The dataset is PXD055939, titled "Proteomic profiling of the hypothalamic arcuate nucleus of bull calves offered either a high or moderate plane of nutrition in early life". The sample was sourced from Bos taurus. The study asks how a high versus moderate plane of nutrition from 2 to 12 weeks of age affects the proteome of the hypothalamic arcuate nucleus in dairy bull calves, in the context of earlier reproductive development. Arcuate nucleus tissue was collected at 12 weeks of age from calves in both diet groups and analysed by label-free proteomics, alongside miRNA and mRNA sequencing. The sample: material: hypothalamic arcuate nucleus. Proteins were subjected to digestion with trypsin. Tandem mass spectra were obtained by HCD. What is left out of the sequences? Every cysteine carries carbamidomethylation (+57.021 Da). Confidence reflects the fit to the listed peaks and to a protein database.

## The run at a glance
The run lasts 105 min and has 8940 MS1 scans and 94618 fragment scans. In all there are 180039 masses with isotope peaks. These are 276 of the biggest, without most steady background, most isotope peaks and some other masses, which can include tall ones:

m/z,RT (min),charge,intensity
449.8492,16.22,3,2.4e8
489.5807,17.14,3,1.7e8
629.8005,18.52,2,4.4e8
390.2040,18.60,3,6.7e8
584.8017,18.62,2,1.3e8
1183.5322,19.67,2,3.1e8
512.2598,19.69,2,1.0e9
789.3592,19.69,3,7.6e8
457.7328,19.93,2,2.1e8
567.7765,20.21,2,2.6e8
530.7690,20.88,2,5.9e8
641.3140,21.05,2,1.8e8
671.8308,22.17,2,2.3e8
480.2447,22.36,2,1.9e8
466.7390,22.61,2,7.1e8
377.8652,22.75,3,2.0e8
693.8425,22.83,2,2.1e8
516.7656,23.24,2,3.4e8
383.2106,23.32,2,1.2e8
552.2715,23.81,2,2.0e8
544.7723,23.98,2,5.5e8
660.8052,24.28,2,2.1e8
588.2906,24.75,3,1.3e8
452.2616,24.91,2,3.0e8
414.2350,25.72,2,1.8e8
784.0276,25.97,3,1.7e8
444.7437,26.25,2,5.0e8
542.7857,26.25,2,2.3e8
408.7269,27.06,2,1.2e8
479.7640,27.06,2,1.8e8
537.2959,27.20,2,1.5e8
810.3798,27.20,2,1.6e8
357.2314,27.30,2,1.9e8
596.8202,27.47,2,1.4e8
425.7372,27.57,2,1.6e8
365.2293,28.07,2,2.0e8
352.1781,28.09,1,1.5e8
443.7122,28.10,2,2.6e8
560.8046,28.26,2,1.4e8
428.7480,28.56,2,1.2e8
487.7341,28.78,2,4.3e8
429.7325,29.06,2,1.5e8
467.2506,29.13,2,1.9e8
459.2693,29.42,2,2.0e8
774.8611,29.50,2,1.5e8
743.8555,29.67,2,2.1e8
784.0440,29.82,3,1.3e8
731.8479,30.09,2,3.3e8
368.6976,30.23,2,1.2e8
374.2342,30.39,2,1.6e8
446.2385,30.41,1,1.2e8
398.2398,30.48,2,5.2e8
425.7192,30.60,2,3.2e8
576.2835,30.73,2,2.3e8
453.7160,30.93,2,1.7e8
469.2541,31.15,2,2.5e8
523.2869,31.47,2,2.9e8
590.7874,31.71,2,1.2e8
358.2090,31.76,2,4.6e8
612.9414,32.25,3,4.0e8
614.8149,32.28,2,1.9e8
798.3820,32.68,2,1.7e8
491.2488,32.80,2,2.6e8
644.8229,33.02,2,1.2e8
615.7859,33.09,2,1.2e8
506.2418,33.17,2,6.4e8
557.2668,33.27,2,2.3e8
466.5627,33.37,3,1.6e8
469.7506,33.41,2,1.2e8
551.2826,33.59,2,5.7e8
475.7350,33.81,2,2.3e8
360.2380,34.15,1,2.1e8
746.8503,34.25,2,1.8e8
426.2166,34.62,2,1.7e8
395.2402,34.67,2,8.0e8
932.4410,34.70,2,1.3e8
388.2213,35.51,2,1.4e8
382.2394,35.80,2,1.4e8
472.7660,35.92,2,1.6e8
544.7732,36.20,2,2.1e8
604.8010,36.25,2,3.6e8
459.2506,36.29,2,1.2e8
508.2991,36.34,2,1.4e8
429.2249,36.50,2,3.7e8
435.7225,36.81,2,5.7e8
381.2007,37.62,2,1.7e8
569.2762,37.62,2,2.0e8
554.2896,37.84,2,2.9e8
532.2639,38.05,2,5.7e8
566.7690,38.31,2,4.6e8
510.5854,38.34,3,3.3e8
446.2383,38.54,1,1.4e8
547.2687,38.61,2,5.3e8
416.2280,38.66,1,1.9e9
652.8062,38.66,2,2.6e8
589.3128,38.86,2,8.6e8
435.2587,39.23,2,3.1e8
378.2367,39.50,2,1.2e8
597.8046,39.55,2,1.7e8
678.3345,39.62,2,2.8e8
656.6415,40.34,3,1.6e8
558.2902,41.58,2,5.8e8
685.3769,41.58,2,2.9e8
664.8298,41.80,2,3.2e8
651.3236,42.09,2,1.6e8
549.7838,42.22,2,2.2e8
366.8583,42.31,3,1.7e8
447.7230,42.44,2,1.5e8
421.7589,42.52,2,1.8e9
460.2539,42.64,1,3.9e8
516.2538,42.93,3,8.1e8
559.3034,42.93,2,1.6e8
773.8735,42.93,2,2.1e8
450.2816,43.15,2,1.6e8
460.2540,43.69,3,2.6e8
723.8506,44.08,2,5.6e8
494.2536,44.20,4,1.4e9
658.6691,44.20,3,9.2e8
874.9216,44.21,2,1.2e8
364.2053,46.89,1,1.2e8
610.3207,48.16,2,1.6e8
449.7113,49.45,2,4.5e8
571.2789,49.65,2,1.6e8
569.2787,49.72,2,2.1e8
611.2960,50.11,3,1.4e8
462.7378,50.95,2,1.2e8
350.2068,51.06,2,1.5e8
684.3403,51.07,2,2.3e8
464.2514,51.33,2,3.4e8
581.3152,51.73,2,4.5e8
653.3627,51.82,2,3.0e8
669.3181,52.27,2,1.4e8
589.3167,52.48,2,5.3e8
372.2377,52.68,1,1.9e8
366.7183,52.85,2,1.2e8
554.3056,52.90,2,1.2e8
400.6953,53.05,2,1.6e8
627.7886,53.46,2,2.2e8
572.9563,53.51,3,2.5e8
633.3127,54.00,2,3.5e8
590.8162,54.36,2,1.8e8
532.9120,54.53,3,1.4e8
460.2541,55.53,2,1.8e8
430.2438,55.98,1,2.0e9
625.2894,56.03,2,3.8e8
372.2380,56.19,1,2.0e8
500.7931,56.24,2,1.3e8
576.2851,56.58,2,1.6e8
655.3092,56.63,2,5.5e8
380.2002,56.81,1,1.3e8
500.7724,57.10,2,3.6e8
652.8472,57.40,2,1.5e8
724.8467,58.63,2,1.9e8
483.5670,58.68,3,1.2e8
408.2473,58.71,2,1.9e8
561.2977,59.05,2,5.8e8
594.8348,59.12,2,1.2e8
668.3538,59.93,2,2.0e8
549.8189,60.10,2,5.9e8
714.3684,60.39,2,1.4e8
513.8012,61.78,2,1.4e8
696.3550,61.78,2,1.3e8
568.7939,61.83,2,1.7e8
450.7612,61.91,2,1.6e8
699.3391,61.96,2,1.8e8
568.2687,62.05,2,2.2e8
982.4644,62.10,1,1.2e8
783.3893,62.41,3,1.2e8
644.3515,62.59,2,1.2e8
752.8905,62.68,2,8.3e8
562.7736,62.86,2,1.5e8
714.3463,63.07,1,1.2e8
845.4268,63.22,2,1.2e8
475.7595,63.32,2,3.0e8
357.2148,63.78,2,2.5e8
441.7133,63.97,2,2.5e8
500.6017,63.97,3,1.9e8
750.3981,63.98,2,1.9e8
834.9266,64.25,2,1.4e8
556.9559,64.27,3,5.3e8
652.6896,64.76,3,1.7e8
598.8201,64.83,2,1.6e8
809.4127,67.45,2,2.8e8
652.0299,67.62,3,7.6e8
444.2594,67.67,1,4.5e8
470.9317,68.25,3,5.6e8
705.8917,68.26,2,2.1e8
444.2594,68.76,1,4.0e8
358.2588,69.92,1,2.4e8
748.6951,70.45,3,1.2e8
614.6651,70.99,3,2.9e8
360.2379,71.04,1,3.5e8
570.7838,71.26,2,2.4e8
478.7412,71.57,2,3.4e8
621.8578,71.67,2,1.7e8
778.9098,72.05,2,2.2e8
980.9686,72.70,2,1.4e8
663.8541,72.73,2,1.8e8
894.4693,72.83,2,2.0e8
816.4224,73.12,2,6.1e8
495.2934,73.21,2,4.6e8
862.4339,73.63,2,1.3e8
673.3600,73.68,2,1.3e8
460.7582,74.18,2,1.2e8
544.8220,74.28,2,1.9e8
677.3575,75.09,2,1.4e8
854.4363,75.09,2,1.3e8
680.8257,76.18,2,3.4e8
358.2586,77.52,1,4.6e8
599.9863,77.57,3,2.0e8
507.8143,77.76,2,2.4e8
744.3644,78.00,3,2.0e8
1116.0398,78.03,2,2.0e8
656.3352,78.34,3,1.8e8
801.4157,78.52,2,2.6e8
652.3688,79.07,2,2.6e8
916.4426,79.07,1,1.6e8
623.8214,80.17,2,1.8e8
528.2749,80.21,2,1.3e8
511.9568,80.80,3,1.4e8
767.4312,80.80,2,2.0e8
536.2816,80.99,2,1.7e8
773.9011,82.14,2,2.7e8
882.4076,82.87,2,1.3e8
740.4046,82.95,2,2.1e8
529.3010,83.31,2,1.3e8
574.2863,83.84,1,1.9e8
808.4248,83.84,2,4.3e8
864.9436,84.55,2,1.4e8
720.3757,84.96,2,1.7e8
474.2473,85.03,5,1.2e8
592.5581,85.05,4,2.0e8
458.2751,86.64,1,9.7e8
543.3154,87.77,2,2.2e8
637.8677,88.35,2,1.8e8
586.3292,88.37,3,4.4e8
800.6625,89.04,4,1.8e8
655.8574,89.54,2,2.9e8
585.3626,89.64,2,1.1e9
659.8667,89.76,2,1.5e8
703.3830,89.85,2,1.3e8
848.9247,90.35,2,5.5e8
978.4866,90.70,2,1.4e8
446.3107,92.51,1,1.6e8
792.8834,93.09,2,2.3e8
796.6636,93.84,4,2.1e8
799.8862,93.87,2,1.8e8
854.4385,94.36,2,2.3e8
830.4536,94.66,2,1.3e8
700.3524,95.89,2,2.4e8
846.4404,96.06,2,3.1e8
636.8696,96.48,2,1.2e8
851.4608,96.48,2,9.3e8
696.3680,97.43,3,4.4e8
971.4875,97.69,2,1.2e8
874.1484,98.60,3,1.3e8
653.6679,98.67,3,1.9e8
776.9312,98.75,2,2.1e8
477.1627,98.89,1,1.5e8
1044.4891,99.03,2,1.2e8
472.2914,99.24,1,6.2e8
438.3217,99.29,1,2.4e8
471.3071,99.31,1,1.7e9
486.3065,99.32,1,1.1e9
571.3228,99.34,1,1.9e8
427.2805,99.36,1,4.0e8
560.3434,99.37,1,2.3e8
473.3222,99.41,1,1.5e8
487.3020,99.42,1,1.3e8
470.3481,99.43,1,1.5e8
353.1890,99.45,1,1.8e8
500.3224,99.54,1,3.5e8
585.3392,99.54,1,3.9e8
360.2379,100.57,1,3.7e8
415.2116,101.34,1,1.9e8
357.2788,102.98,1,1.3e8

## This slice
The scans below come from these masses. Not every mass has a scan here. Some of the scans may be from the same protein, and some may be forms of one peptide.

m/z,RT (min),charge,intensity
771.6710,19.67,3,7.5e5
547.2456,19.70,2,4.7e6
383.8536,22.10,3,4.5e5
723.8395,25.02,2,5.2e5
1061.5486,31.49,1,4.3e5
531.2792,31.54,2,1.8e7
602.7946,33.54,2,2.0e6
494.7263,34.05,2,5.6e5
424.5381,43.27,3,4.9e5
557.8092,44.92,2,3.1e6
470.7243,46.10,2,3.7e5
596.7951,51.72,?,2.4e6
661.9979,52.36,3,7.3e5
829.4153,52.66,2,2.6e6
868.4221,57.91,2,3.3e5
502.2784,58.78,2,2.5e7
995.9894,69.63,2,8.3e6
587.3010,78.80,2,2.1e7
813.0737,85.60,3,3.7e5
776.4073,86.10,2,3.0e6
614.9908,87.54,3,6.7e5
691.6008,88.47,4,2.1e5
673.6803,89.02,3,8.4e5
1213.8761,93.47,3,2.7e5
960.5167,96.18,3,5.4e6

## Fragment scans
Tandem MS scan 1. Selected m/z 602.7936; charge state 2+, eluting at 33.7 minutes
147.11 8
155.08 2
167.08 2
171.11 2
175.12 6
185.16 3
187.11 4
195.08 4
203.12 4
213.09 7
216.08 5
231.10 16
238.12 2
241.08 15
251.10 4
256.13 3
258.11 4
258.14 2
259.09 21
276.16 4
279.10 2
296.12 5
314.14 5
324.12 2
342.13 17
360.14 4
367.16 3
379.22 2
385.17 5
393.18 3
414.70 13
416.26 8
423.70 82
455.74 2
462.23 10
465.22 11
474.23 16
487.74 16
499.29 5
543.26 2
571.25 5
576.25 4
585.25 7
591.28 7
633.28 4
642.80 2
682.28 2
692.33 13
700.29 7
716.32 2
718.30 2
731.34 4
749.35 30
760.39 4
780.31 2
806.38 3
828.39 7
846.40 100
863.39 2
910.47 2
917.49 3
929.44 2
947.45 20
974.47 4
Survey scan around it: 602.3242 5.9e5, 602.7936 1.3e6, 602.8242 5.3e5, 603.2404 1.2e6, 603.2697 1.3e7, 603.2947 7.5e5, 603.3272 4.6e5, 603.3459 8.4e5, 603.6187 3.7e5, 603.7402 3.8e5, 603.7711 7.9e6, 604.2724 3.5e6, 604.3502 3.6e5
Interpretation: DTDLTNEQIR
Posterior probability: 55%
Other contenders: none of these (45%)
Protein: RNA binding motif protein 12B (RBM12B, A0ABI0NWG1), if the peptide is right
Fragment annotation: {"416.26": "y3", "175.12": "y1", "760.39": "y6"}
Further peaks fit a co-eluting peptide: EETPGTEWEK [z=2] - y1 147.11, b2 259.09, y2 276.16, b3 360.14, y3 462.23, y4 591.28, y5 692.33, y6 749.35, y7 846.40, y8 947.45

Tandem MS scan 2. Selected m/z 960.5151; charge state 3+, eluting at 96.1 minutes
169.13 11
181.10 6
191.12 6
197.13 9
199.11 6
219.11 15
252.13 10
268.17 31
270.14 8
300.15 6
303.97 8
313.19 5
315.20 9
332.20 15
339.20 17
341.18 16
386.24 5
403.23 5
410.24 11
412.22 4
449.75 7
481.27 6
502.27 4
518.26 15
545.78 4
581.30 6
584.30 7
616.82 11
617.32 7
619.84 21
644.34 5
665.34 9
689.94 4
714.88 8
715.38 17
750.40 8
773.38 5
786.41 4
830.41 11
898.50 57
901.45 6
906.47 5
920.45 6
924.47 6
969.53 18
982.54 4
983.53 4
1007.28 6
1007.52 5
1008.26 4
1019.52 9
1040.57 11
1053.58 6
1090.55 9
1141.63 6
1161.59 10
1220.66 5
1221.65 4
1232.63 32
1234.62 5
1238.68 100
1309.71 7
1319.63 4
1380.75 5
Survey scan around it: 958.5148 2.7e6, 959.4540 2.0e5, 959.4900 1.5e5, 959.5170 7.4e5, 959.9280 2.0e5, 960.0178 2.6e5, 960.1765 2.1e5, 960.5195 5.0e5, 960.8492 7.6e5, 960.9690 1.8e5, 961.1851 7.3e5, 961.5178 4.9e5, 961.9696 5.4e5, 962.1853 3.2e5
Interpretation: AFLADPSAFVAAAPVAAAPTAAPAATTAAPAK
Posterior probability: 99%
Protein: a variant or close relative of Large ribosomal subunit protein uL10 (RPLP0, Q95140)
Fragment annotation: {"1238.68": "y14", "898.50": "y10", "1232.63": "b13", "268.17": "internal APV", "619.84": "y14 2+", "969.53": "y11", "339.20": "internal AAPV", "341.18": "internal AAPT", "219.11": "b2", "518.26": "b5", "332.20": "b3", "1040.57": "y12", "169.13": "internal PV-CO", "410.24": "internal PVAAA", "252.13": "internal APT-H2O", "1161.59": "b12", "315.20": "y3", "197.13": "internal PV", "1019.52": "b10", "1090.55": "b11", "270.14": "internal APT", "1309.71": "y15", "449.75": "y10 2+", "199.11": "internal PT", "300.15": "internal LAD", "920.45": "b9", "1141.63": "y13", "181.10": "internal PT-H2O", "191.12": "a2", "403.23": "b4", "1380.75": "y16", "313.19": "internal VAAA", "386.24": "y4", "773.38": "b8", "1220.66": "y14-H2O", "1221.65": "y14-NH3", "502.27": "internal PSAFV"}

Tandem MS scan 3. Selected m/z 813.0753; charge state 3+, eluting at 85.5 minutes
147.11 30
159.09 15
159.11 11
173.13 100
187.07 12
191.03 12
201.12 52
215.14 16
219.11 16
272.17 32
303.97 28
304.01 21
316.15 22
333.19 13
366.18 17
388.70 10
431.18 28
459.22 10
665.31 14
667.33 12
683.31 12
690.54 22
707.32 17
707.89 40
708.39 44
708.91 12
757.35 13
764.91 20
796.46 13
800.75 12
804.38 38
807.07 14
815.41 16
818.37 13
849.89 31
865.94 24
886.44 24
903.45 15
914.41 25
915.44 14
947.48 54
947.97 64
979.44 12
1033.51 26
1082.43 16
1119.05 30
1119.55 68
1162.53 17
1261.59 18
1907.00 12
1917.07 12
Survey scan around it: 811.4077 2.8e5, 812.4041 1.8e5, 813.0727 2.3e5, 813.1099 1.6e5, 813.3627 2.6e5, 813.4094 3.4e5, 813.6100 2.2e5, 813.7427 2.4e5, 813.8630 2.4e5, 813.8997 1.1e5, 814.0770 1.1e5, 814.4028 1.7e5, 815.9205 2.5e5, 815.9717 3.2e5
Interpretation: TVDDIYSDNPPHQPVAIELWK
Posterior probability: 90%
Protein: NADH dehydrogenase (ubiquinone) complex I, assembly factor 6 (NDUFAF6, A7YVD7)
Fragment annotation: {"173.13": "a2", "1119.55": "y19 2+ 13C", "947.48": "y16 2+", "201.12": "b2", "708.39": "y12 2+ 13C", "707.89": "y12 2+", "1119.05": "y19 2+", "147.11": "y1", "431.18": "b4", "865.94": "y15 2+", "316.15": "b3", "764.91": "y13 2+", "707.32": "b6", "159.09": "imm(W)", "807.07": "precursor-H2O 3+", "333.19": "y2"}

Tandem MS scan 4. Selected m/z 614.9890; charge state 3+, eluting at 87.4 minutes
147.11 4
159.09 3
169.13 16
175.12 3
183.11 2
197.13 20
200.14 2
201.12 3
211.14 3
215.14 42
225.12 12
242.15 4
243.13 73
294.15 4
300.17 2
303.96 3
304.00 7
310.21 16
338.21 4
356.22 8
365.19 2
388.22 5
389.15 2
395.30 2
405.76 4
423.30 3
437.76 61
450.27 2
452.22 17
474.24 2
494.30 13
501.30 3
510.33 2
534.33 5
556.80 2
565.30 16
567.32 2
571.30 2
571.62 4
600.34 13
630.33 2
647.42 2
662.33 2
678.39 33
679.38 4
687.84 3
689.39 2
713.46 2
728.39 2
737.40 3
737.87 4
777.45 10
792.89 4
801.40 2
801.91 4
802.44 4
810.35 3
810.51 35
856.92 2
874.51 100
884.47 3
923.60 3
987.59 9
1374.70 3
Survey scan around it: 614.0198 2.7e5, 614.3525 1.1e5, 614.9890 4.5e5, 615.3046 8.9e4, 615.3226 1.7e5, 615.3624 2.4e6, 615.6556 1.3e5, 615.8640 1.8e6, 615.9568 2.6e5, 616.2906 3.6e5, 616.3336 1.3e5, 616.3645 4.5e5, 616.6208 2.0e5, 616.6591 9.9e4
Interpretation: IQQVDFDLFHPSLQR
Posterior probability: 90%
Protein: NADH dehydrogenase (ubiquinone) complex I, assembly factor 6 (NDUFAF6, A7YVD7)
Fragment annotation: {"600.34": "y5", "225.12": "b2-NH3", "242.15": "b2", "801.91": "y13 2+ 13C", "792.89": "y13-NH3 2+", "175.12": "y1", "687.84": "y11 2+", "884.47": "y7", "737.40": "y6", "801.40": "y13 2+", "630.33": "y10 2+", "662.33": "b11-NH3 2+", "556.80": "y9 2+", "856.92": "y14-NH3 2+"}
Further peaks fit a co-eluting peptide: ELLPVLISAM(ox)K [z=2] - y1 147.11, b2 243.13, y2 294.15, b3 356.22, y4 452.22, y5 565.30, y6 678.39, y7 777.45, y8 874.51, y9 987.59

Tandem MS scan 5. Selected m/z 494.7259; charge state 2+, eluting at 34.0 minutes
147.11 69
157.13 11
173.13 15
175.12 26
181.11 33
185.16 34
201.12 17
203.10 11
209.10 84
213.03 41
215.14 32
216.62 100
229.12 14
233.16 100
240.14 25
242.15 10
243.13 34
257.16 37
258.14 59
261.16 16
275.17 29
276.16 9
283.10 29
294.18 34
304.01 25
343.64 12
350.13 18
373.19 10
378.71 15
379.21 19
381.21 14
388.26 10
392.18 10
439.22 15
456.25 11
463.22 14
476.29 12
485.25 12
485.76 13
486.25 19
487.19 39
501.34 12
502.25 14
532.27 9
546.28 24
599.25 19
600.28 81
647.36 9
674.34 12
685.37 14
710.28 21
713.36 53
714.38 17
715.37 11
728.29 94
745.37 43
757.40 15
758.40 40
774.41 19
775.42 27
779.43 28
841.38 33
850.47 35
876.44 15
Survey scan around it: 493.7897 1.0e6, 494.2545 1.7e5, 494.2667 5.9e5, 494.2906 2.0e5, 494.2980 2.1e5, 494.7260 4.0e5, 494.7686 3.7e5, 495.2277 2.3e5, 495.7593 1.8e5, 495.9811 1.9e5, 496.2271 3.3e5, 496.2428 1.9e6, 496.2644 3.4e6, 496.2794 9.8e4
Interpretation: FIECYEK
Posterior probability: 99%
Protein: RNA binding motif protein 12B (RBM12B, A0ABI0NWG1)
Fragment annotation: {"233.16": "a2", "728.29": "y5", "147.11": "y1", "258.14": "y2-H2O", "841.38": "y6", "710.28": "y5-H2O", "599.25": "y4", "261.16": "b2", "439.22": "y3", "276.16": "y2"}
Further peaks fit a co-eluting peptide: HAYDLIQK [z=2] - b2 209.10, y2 275.17, y3 388.26, b4 487.19, y4 501.34, b5 600.28, b6 713.36, y6 779.43, y7 850.47

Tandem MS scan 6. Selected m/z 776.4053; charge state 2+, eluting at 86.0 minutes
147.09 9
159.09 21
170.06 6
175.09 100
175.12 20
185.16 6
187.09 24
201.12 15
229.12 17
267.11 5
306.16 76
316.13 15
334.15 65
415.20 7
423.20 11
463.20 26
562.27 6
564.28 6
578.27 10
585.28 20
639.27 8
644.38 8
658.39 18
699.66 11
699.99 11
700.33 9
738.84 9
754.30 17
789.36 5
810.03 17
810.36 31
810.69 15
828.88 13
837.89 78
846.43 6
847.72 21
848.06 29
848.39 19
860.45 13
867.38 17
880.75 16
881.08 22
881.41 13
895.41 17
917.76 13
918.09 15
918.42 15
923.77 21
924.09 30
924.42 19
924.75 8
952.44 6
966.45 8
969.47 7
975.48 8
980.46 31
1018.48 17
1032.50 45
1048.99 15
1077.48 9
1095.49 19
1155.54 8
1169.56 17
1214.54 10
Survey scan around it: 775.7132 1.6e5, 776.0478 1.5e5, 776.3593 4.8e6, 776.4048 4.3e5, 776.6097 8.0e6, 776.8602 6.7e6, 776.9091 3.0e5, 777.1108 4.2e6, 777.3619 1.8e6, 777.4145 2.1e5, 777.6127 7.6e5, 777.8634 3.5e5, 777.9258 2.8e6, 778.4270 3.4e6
Interpretation: QLLEVELYPEYR
Posterior probability: 30%
Other contenders: QILEVELYPEYR (30%); none of these (40%)
These differ only by I and L, which have the same mass.
Protein: Seipin (BSCL2, Q5E9P6), if the peptide is right
Fragment annotation, assuming the first: {"175.12": "y1", "969.47": "y7", "564.28": "y4", "952.44": "y7-NH3"}
Further peaks fit a co-eluting peptide: FWEVISDEHGIDPTGSYHGDSDLQLER [z=4] - b2 334.15, b3 463.20, b4 562.27, y5 658.39, y7 860.45, y8 975.48, y9 1032.50, y10 1169.56

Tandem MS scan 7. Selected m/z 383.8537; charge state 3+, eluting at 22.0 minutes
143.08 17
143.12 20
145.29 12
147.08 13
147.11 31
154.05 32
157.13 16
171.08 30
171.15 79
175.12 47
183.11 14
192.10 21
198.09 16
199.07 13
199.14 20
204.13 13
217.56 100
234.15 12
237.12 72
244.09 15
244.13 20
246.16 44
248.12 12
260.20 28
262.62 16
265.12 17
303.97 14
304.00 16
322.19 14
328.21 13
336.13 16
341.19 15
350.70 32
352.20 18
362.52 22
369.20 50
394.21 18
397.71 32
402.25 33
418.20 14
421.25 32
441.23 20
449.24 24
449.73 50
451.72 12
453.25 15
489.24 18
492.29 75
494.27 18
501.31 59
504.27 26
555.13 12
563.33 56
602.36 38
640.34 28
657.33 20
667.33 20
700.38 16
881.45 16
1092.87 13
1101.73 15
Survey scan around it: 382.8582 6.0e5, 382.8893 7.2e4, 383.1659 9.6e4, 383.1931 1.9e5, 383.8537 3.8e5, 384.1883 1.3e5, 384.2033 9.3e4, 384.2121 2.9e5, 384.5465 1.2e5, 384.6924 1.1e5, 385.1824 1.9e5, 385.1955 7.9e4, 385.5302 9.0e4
Interpretation: SM(ox)QSHAAVFR
Posterior probability: 99%
Protein: Succinate dehydrogenase [ubiquinone] flavoprotein subunit, mitochondrial (SDHA, P31039)
Fragment annotation: {"492.29": "y4", "563.33": "y5", "449.73": "y8-NH3 2+", "175.12": "y1", "421.25": "y3", "350.70": "y6 2+", "171.08": "b2-CH4SO", "449.24": "y8-H2O 2+", "362.52": "precursor-CH4SO 3+", "394.21": "y7 2+", "700.38": "y6", "322.19": "y2"}
Further peaks fit a co-eluting peptide: AATHIPAAGDAR [z=3] - b2 143.08, b3 244.13, y2 246.16, y4 418.20, y5 489.24, b5 494.27, y7 657.33

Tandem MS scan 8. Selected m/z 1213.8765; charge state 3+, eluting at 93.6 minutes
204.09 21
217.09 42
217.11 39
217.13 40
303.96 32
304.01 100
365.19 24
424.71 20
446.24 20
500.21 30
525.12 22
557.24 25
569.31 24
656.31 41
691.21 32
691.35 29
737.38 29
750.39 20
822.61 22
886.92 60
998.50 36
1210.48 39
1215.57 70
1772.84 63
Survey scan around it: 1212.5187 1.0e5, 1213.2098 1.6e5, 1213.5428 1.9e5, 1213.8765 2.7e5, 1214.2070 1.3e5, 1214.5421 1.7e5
Interpretation: CWSSDTYNPVPGVMDGVPSANNYQGGFGTTLM(ox)AK via the M+2 peak
Posterior probability: 60%
Other contenders: none of these (40%)
Protein: 3-hydroxyisobutyrate dehydrogenase, mitochondrial (HIBADH, Q2HJD7), if the peptide is right
Fragment annotation: {"1772.84": "y17", "886.92": "y17 2+", "1210.48": "b10", "998.50": "y10", "737.38": "y7", "365.19": "y3"}

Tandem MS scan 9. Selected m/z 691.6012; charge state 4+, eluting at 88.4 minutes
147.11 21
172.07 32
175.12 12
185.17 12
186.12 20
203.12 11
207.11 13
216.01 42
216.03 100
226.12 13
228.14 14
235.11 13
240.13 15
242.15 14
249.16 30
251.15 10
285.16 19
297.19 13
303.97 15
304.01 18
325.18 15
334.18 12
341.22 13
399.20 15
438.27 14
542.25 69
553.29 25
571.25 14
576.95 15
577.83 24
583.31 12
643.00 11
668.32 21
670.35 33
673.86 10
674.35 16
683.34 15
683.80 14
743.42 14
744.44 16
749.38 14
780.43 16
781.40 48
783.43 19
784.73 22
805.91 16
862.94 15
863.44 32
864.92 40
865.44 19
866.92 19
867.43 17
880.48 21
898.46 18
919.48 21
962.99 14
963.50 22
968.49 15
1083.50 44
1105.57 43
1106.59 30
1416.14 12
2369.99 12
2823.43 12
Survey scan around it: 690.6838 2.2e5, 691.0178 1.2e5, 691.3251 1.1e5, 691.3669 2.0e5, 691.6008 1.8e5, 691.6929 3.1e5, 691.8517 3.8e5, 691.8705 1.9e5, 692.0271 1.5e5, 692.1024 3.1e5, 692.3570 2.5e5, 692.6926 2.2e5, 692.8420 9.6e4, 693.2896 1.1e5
Interpretation: GNLQSTLLEGHDTALSDLDLSAIHDK
Posterior probability: 90%
Protein: HAUS augmin like complex subunit 8 (HAUS8, Q0II23)
Fragment annotation: {"670.35": "y6", "172.07": "b2", "147.11": "y1", "285.16": "b3", "783.43": "y7", "866.92": "y16-H2O 2+", "898.46": "y8", "399.20": "y3", "583.31": "y5"}

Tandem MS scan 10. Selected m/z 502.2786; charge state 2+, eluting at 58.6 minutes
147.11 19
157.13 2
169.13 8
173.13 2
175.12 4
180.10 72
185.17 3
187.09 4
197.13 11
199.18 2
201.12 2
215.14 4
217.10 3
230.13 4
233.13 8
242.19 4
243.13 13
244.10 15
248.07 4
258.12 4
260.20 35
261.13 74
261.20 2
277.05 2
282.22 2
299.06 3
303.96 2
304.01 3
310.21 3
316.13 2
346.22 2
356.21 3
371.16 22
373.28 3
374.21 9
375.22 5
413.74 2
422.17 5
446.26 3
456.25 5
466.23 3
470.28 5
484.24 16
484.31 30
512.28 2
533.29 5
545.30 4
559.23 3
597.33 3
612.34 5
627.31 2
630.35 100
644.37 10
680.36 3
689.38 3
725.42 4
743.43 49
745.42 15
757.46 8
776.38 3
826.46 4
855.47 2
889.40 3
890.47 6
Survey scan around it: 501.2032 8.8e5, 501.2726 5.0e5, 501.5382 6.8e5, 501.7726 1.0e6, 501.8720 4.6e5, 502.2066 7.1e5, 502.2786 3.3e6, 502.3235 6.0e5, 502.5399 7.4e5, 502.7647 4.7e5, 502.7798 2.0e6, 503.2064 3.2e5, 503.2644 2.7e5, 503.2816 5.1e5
Interpretation: LM(ox)IPSADLK
Posterior probability: 99%
Protein: Transporter (SLC6A11, E1BPI1)
Fragment annotation: {"630.35": "y6", "261.13": "b2", "743.43": "y7", "260.20": "y2", "371.16": "internal PSAD", "147.11": "y1", "484.24": "internal PSADL", "197.13": "b2-CH4SO", "374.21": "b3", "233.13": "a2", "890.47": "y8", "470.28": "precursor-CH4SO 2+", "612.34": "y6-H2O", "533.29": "y5", "375.22": "y3", "826.46": "y8-CH4SO", "725.42": "y7-H2O", "242.19": "y2-H2O", "310.21": "b3-CH4SO", "680.36": "b7-CH4SO", "446.26": "y4", "346.22": "a3"}

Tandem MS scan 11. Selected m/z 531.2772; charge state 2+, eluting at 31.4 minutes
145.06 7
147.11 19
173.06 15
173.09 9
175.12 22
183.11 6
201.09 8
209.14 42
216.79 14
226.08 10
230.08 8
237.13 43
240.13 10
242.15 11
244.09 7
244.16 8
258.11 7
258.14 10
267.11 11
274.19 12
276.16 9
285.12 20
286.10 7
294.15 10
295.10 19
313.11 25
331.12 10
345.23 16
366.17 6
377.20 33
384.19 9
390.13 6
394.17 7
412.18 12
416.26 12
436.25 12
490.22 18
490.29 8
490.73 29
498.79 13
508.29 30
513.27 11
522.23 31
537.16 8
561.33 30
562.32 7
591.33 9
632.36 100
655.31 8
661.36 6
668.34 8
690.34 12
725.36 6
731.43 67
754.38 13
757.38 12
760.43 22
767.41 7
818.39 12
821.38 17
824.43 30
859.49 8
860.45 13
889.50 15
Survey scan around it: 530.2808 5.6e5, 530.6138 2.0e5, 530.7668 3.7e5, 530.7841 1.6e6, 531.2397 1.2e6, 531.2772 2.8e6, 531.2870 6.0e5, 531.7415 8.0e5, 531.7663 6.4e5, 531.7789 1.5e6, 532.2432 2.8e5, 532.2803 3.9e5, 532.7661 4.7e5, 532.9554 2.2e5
Interpretation: GDGTVAAITEK
Posterior probability: 99%
Protein: Transporter (SLC6A11, E1BPI1)
Fragment annotation: {"632.36": "y6", "731.43": "y7", "377.20": "y3", "561.33": "y5", "313.11": "b4-H2O", "147.11": "y1", "173.06": "b2", "889.50": "y9", "436.25": "y9-H2O 2+", "412.18": "b5-H2O", "242.15": "internal VAA", "331.12": "b4", "258.14": "y2-H2O", "276.16": "y2", "490.29": "y4", "230.08": "b3", "145.06": "a2"}

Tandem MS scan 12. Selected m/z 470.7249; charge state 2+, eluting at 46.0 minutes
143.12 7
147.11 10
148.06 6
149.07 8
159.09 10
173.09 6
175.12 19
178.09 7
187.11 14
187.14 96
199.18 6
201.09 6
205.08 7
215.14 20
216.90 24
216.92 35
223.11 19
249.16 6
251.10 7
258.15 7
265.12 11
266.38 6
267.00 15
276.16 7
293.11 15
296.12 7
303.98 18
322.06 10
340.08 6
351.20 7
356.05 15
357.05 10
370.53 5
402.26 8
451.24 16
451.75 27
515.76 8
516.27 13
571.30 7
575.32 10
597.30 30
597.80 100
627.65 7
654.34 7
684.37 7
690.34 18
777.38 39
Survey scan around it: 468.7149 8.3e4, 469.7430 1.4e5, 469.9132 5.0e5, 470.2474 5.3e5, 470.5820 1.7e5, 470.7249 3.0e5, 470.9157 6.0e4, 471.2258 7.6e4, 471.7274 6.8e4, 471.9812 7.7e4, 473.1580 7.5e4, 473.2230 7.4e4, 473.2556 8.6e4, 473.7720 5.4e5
Interpretation: YSDLWEK
Posterior probability: 98%
Protein: Inositol polyphosphate 5-phosphatase K (INPP5K, A0AAF6DM76)
Fragment annotation: {"777.38": "y6", "223.11": "a2", "690.34": "y5", "159.09": "imm(W)", "575.32": "y4", "147.11": "y1", "251.10": "b2", "258.15": "y2-H2O", "276.16": "y2"}

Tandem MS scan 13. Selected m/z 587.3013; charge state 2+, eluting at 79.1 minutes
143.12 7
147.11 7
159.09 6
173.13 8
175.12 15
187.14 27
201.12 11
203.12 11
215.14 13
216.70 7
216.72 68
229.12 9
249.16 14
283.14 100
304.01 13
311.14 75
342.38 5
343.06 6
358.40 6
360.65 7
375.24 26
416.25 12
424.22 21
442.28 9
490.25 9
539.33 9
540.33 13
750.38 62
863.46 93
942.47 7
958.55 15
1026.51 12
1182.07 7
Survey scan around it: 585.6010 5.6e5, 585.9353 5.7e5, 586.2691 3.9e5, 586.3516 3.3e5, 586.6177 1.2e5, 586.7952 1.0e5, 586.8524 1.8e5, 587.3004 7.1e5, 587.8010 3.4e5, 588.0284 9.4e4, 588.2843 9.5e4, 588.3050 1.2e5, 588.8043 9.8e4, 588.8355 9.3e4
Interpretation: FYLYPDLSR
Posterior probability: 80%
Other contenders: FYLYPDISR (15%)
These differ only by I and L, which have the same mass.
Protein: Transporter (SLC6A11, E1BPI1)
Fragment annotation, assuming the first: {"283.14": "a2", "863.46": "y7", "311.14": "b2", "750.38": "y6", "375.24": "y3", "424.22": "b3", "175.12": "y1", "201.12": "internal LS", "229.12": "internal DL", "173.13": "internal LS-CO"}

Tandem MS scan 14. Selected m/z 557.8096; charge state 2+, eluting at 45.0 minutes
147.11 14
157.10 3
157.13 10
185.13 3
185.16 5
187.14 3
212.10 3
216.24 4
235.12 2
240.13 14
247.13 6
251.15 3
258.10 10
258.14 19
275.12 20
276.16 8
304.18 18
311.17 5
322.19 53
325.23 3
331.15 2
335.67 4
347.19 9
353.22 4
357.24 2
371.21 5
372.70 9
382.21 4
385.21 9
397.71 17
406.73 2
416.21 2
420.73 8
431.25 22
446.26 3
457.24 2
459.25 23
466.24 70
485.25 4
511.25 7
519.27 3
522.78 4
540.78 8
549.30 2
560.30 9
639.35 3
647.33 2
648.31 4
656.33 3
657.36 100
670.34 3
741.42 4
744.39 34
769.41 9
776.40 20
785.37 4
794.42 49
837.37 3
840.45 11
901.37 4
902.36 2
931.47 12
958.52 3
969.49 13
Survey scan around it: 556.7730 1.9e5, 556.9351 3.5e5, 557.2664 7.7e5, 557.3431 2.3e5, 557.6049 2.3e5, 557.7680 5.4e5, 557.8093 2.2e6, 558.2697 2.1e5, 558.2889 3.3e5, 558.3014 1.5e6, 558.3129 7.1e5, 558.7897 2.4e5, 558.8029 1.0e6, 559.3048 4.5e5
Interpretation: GVTLPGASEGVK
Posterior probability: 99%
Protein: Transporter (SLC6A11, E1BPI1)
Fragment annotation: {"744.39": "y8", "258.14": "b3", "147.11": "y1", "240.13": "b3-H2O", "840.45": "y9-NH3", "372.70": "y8 2+", "420.73": "y9-NH3 2+", "353.22": "b4-H2O", "157.10": "b2", "958.52": "y10", "519.27": "y5", "549.30": "precursor-NH3 2+", "647.33": "y7"}

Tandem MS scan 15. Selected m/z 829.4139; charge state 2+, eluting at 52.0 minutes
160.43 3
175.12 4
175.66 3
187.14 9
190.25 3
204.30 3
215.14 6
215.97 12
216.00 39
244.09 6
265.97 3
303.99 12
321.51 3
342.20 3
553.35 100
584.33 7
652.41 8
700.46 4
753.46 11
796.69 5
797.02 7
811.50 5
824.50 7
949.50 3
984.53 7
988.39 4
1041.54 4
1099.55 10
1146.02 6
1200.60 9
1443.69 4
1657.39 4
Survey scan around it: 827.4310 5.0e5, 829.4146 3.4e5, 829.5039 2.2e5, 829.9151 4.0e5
Interpretation: TLNETDCATVPPAIR
Posterior probability: 99%
Protein: a variant or close relative of Succinate dehydrogenase [ubiquinone] flavoprotein subunit, mitochondrial (SDHA, P31039)
Fragment annotation: {"553.35": "y5", "753.46": "y7", "1099.55": "y10", "1200.60": "y11", "187.14": "a2", "652.41": "y6", "824.50": "y8", "984.53": "y9", "215.14": "b2", "244.09": "internal NE", "175.12": "y1", "1443.69": "y13"}

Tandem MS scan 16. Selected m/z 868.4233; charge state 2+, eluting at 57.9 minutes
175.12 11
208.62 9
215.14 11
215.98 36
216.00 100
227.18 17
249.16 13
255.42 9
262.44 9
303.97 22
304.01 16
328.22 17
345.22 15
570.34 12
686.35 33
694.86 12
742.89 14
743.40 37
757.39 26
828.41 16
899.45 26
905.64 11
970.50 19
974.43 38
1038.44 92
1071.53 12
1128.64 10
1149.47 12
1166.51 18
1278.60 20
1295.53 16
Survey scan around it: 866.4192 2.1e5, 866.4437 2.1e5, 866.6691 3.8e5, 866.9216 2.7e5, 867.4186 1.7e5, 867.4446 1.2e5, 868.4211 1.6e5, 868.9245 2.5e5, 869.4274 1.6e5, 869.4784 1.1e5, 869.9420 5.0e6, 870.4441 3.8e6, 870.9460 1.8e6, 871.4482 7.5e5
Interpretation: LLTLEQPQGDSM(ox)MTR
Posterior probability: 55%
Other contenders: LLTLEQPQGDSMM(ox)TR (35%)
Localization is not certain.
Protein: COMTD1 protein (COMTD1, A4IFU3)
Fragment annotation, assuming the first: {"1038.44": "y9", "974.43": "y9-CH4SO", "1166.51": "y10", "227.18": "b2", "328.22": "b3", "1295.53": "y11", "570.34": "b5", "1149.47": "y10-NH3", "175.12": "y1"}

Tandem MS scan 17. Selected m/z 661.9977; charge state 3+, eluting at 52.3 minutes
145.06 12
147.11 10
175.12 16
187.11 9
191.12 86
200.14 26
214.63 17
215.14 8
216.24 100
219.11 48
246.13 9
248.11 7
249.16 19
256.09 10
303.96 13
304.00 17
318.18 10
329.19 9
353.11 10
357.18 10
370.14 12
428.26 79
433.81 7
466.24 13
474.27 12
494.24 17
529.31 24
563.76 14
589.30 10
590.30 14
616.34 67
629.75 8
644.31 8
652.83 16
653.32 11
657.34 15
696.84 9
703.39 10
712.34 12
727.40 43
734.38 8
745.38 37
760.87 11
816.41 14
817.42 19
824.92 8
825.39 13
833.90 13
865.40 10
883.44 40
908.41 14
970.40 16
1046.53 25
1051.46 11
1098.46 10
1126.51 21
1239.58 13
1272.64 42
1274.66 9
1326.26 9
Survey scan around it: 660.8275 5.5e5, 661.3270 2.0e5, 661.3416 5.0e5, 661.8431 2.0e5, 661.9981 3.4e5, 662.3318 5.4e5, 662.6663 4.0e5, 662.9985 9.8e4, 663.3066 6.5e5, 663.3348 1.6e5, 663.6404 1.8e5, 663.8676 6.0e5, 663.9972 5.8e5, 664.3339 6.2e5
Interpretation: AFVEQHPTTDLESTPGRV
Posterior probability: 90%
Protein: Neutrophil cytosol factor 2 (NCF2, O77775)
Fragment annotation: {"191.12": "a2", "428.26": "y4", "616.34": "y6", "219.11": "b2", "1272.64": "y12", "883.44": "y16 2+", "745.38": "y7", "529.31": "y5", "1126.51": "b10", "214.63": "y4 2+", "563.76": "b10 2+", "825.39": "y15-NH3 2+", "1239.58": "b11", "833.90": "y15 2+", "712.34": "b6", "760.87": "y14-NH3 2+", "357.18": "internal VEQ", "318.18": "b3", "589.30": "y16 3+", "696.84": "y13-NH3 2+"}

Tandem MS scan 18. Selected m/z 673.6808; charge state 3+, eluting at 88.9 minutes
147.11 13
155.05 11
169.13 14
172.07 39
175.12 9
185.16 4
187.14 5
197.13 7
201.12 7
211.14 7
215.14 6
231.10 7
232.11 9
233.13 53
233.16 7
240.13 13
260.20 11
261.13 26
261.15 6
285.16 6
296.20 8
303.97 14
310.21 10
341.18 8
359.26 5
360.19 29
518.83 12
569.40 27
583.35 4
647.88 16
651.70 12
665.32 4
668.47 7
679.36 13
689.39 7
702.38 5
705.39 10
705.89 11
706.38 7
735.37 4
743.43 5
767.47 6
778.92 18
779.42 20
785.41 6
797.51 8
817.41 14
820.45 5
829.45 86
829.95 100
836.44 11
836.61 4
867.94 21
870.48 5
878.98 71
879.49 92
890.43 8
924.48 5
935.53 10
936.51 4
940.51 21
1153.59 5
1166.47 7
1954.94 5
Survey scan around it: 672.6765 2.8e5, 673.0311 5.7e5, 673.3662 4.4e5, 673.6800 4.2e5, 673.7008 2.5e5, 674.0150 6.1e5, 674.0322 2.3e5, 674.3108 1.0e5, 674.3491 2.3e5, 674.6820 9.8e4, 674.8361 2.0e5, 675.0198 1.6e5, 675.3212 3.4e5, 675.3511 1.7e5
Interpretation: GNITFEHM(ox)FEEVPIVIK
Posterior probability: 99%
Protein: Eukaryotic translation initiation factor 3 subunit H (EIF3H, Q56JZ5)
Fragment annotation: {"172.07": "b2", "569.40": "y5", "867.94": "y14 2+", "817.41": "y13 2+", "679.36": "y11 2+", "147.11": "y1", "260.20": "y2", "155.05": "b2-NH3", "797.51": "y7", "668.47": "y6", "785.41": "y13-CH4SO 2+", "285.16": "b3", "359.26": "y3", "924.48": "y15 2+", "735.37": "y12-NH3 2+"}

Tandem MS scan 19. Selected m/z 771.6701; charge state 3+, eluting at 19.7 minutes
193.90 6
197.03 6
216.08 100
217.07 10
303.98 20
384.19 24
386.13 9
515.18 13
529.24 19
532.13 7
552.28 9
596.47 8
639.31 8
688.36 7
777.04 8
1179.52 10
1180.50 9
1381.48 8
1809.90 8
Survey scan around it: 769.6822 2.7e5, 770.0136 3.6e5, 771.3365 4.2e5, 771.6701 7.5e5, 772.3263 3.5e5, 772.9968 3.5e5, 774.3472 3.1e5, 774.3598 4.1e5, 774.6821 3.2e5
Interpretation: CSHFFQMKNISFCGCHPR
Posterior probability: 35%
Other contenders: none of these (65%)
Protein: Mitogen-activated protein kinase 8 interacting protein 2 (MAPK8IP2, G3X783), if the peptide is right
Fragment annotation: {"1180.50": "b9"}

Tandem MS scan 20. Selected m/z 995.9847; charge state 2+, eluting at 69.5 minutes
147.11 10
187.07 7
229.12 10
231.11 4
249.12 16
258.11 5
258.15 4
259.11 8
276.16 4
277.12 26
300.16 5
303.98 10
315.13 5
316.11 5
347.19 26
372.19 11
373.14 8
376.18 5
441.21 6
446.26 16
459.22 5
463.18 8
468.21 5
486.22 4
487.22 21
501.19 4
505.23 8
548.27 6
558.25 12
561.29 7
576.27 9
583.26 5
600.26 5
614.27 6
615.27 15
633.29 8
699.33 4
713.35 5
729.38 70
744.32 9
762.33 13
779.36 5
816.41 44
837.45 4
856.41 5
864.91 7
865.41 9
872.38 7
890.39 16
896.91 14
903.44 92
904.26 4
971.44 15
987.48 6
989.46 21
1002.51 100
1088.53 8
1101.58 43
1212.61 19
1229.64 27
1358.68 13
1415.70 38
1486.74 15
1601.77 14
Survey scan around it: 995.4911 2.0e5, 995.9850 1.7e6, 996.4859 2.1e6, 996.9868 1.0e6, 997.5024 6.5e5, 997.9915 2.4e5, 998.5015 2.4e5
Interpretation: EFLDAGEQVVSSPADVAEK
Posterior probability: 99%
Protein: 3-hydroxyisobutyrate dehydrogenase, mitochondrial (HIBADH, Q2HJD7)
Fragment annotation: {"1002.51": "y10", "903.44": "y9", "729.38": "y7", "816.41": "y8", "1101.58": "y11", "1415.70": "y14", "1229.64": "y12", "347.19": "y3", "277.12": "b2", "989.46": "b9", "487.22": "b4-H2O", "1212.61": "y12-NH3", "249.12": "a2", "890.39": "b8", "446.26": "y4", "971.44": "b9-H2O", "1486.74": "y15", "615.27": "b6-H2O", "1601.77": "y16", "1358.68": "y13", "762.33": "b7", "558.25": "b5-H2O", "372.19": "b3-H2O", "229.12": "internal LD", "147.11": "y1", "744.32": "b7-H2O", "576.27": "b5", "259.11": "b2-H2O", "505.23": "b4", "373.14": "internal DAGE", "633.29": "b6", "1088.53": "b10", "561.29": "y5", "872.38": "b8-H2O", "187.07": "internal DA", "548.27": "a5", "987.48": "precursor-NH3 2+", "300.16": "internal LDA", "315.13": "internal GEQ", "258.11": "internal EQ", "376.18": "internal FLD", "258.15": "y2-H2O", "276.16": "y2"}

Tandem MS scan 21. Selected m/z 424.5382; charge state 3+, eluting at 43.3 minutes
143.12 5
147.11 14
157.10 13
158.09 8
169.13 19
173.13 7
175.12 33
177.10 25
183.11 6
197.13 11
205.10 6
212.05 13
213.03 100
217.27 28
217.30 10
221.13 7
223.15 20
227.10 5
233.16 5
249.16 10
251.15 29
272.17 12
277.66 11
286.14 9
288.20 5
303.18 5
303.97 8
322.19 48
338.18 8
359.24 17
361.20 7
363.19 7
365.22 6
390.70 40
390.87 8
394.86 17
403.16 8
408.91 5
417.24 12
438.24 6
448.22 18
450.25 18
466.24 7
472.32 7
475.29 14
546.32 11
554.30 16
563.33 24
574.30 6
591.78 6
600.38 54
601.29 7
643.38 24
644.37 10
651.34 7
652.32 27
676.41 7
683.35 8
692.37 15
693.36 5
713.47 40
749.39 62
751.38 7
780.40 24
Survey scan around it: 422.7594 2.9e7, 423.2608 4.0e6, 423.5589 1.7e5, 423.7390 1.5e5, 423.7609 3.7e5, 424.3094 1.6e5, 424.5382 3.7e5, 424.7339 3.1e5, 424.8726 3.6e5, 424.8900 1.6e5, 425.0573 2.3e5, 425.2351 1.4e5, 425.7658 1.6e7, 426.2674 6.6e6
Interpretation: AGTFDPEHLER
Posterior probability: 99%
Protein: MRPL41 protein (MRPL41, A5PJ71)
Fragment annotation: {"390.70": "y6 2+", "175.12": "y1", "780.40": "y6", "448.22": "y7 2+", "554.30": "y4", "417.24": "y3", "277.66": "y4 2+", "683.35": "y5", "158.09": "y1-NH3", "591.78": "y10-H2O 2+"}

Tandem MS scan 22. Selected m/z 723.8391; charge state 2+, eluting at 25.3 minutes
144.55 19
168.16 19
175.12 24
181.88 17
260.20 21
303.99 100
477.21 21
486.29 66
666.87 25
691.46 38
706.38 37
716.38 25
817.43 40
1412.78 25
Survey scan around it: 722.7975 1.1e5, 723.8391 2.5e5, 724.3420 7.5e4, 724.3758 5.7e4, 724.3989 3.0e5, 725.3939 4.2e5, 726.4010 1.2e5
Interpretation: SDANNQTTEPELK
Posterior probability: 90%
Protein: Neutrophil cytosol factor 2 (NCF2, O77775)
Fragment annotation: {"486.29": "y4", "817.43": "y7", "716.38": "y6", "260.20": "y2"}

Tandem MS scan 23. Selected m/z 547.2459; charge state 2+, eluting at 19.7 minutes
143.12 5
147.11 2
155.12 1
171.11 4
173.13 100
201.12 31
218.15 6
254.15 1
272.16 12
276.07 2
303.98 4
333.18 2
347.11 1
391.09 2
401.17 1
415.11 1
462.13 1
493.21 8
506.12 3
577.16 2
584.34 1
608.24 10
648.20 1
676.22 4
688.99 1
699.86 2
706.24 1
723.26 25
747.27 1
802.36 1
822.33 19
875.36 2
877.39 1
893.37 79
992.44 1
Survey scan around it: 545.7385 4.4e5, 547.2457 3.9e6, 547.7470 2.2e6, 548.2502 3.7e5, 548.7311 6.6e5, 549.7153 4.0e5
Interpretation: TVAVN(deam)DCDAK
Posterior probability: 99%
Protein: Transporter (SLC6A11, E1BPI1)
Fragment annotation: {"173.13": "a2", "893.37": "y8", "201.12": "b2", "723.26": "y6", "822.33": "y7", "272.16": "b3", "608.24": "y5", "493.21": "y4", "218.15": "y2", "143.12": "internal VA-CO", "171.11": "internal VA", "506.12": "internal N(deam)DCD", "333.18": "y3", "391.09": "internal N(deam)DC", "147.11": "y1", "875.36": "y8-H2O", "276.07": "internal DC", "347.11": "internal CDA", "992.44": "y9", "706.24": "y6-NH3", "254.15": "b3-H2O", "401.17": "internal AVN(deam)D"}

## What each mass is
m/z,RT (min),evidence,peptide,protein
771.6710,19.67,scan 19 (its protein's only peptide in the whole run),CSHFFQMKNISFCGCHPR (only a guess),"MAPK8IP2, if the peptide is right (rests on one peptide)"
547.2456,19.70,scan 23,TVAVN(deam)DCDAK,SLC6A11
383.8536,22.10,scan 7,SM(ox)QSHAAVFR,SDHA
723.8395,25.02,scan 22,SDANNQTTEPELK,NCF2
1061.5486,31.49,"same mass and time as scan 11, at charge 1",GDGTVAAITEK,SLC6A11
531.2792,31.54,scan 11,GDGTVAAITEK,SLC6A11
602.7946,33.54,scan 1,DTDLTNEQIR (uncertain),"RBM12B, if the peptide is right"
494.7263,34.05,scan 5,FIECYEK,RBM12B
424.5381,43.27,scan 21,AGTFDPEHLER,MRPL41
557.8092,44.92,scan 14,GVTLPGASEGVK,SLC6A11
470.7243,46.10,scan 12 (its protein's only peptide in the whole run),YSDLWEK,INPP5K (rests on one peptide)
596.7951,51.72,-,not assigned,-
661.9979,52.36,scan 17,AFVEQHPTTDLESTPGRV,NCF2
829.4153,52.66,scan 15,TLNETDCATVPPAIR,a variant or close relative of SDHA
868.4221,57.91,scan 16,LLTLEQPQGDSM(ox)MTR (site uncertain),COMTD1
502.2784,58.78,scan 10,LM(ox)IPSADLK,SLC6A11
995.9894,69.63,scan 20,EFLDAGEQVVSSPADVAEK,HIBADH
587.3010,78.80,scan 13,FYLYPDLSR (I or L uncertain),SLC6A11
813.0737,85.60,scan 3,TVDDIYSDNPPHQPVAIELWK,NDUFAF6
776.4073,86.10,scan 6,QLLEVELYPEYR (only a guess),"BSCL2, if the peptide is right"
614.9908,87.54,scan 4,IQQVDFDLFHPSLQR,NDUFAF6
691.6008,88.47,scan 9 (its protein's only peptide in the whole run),GNLQSTLLEGHDTALSDLDLSAIHDK,HAUS8 (rests on one peptide)
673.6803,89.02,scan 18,GNITFEHM(ox)FEEVPIVIK,EIF3H
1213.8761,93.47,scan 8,CWSSDTYNPVPGVMDGVPSANNYQGGFGTTLM(ox)AK via the M+2 peak (uncertain),"HIBADH, if the peptide is right"
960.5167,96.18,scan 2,AFLADPSAFVAAAPVAAAPTAAPAATTAAPAK,a variant or close relative of RPLP0

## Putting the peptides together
- Scans 3 and 4: 2 peptides of NADH dehydrogenase (ubiquinone) complex I, assembly factor 6 (NDUFAF6, A7YVD7). These scans cover residues 120-140 and 301-315 of its 333 residues.
- Scans 7 and 15: 2 peptides of Succinate dehydrogenase [ubiquinone] flavoprotein subunit, mitochondrial (SDHA, P31039) or of its close relatives.
- Scans 10, 11, 13, 14 and 23: 5 peptides of Transporter (SLC6A11, E1BPI1). These scans cover residues 270-290, 585-593, 604-613 and 616-626 of its 630 residues.
- Scans 17 and 22: 2 peptides of Neutrophil cytosol factor 2 (NCF2, O77775). These scans cover residues 446-458 and 510-527 of its 527 residues.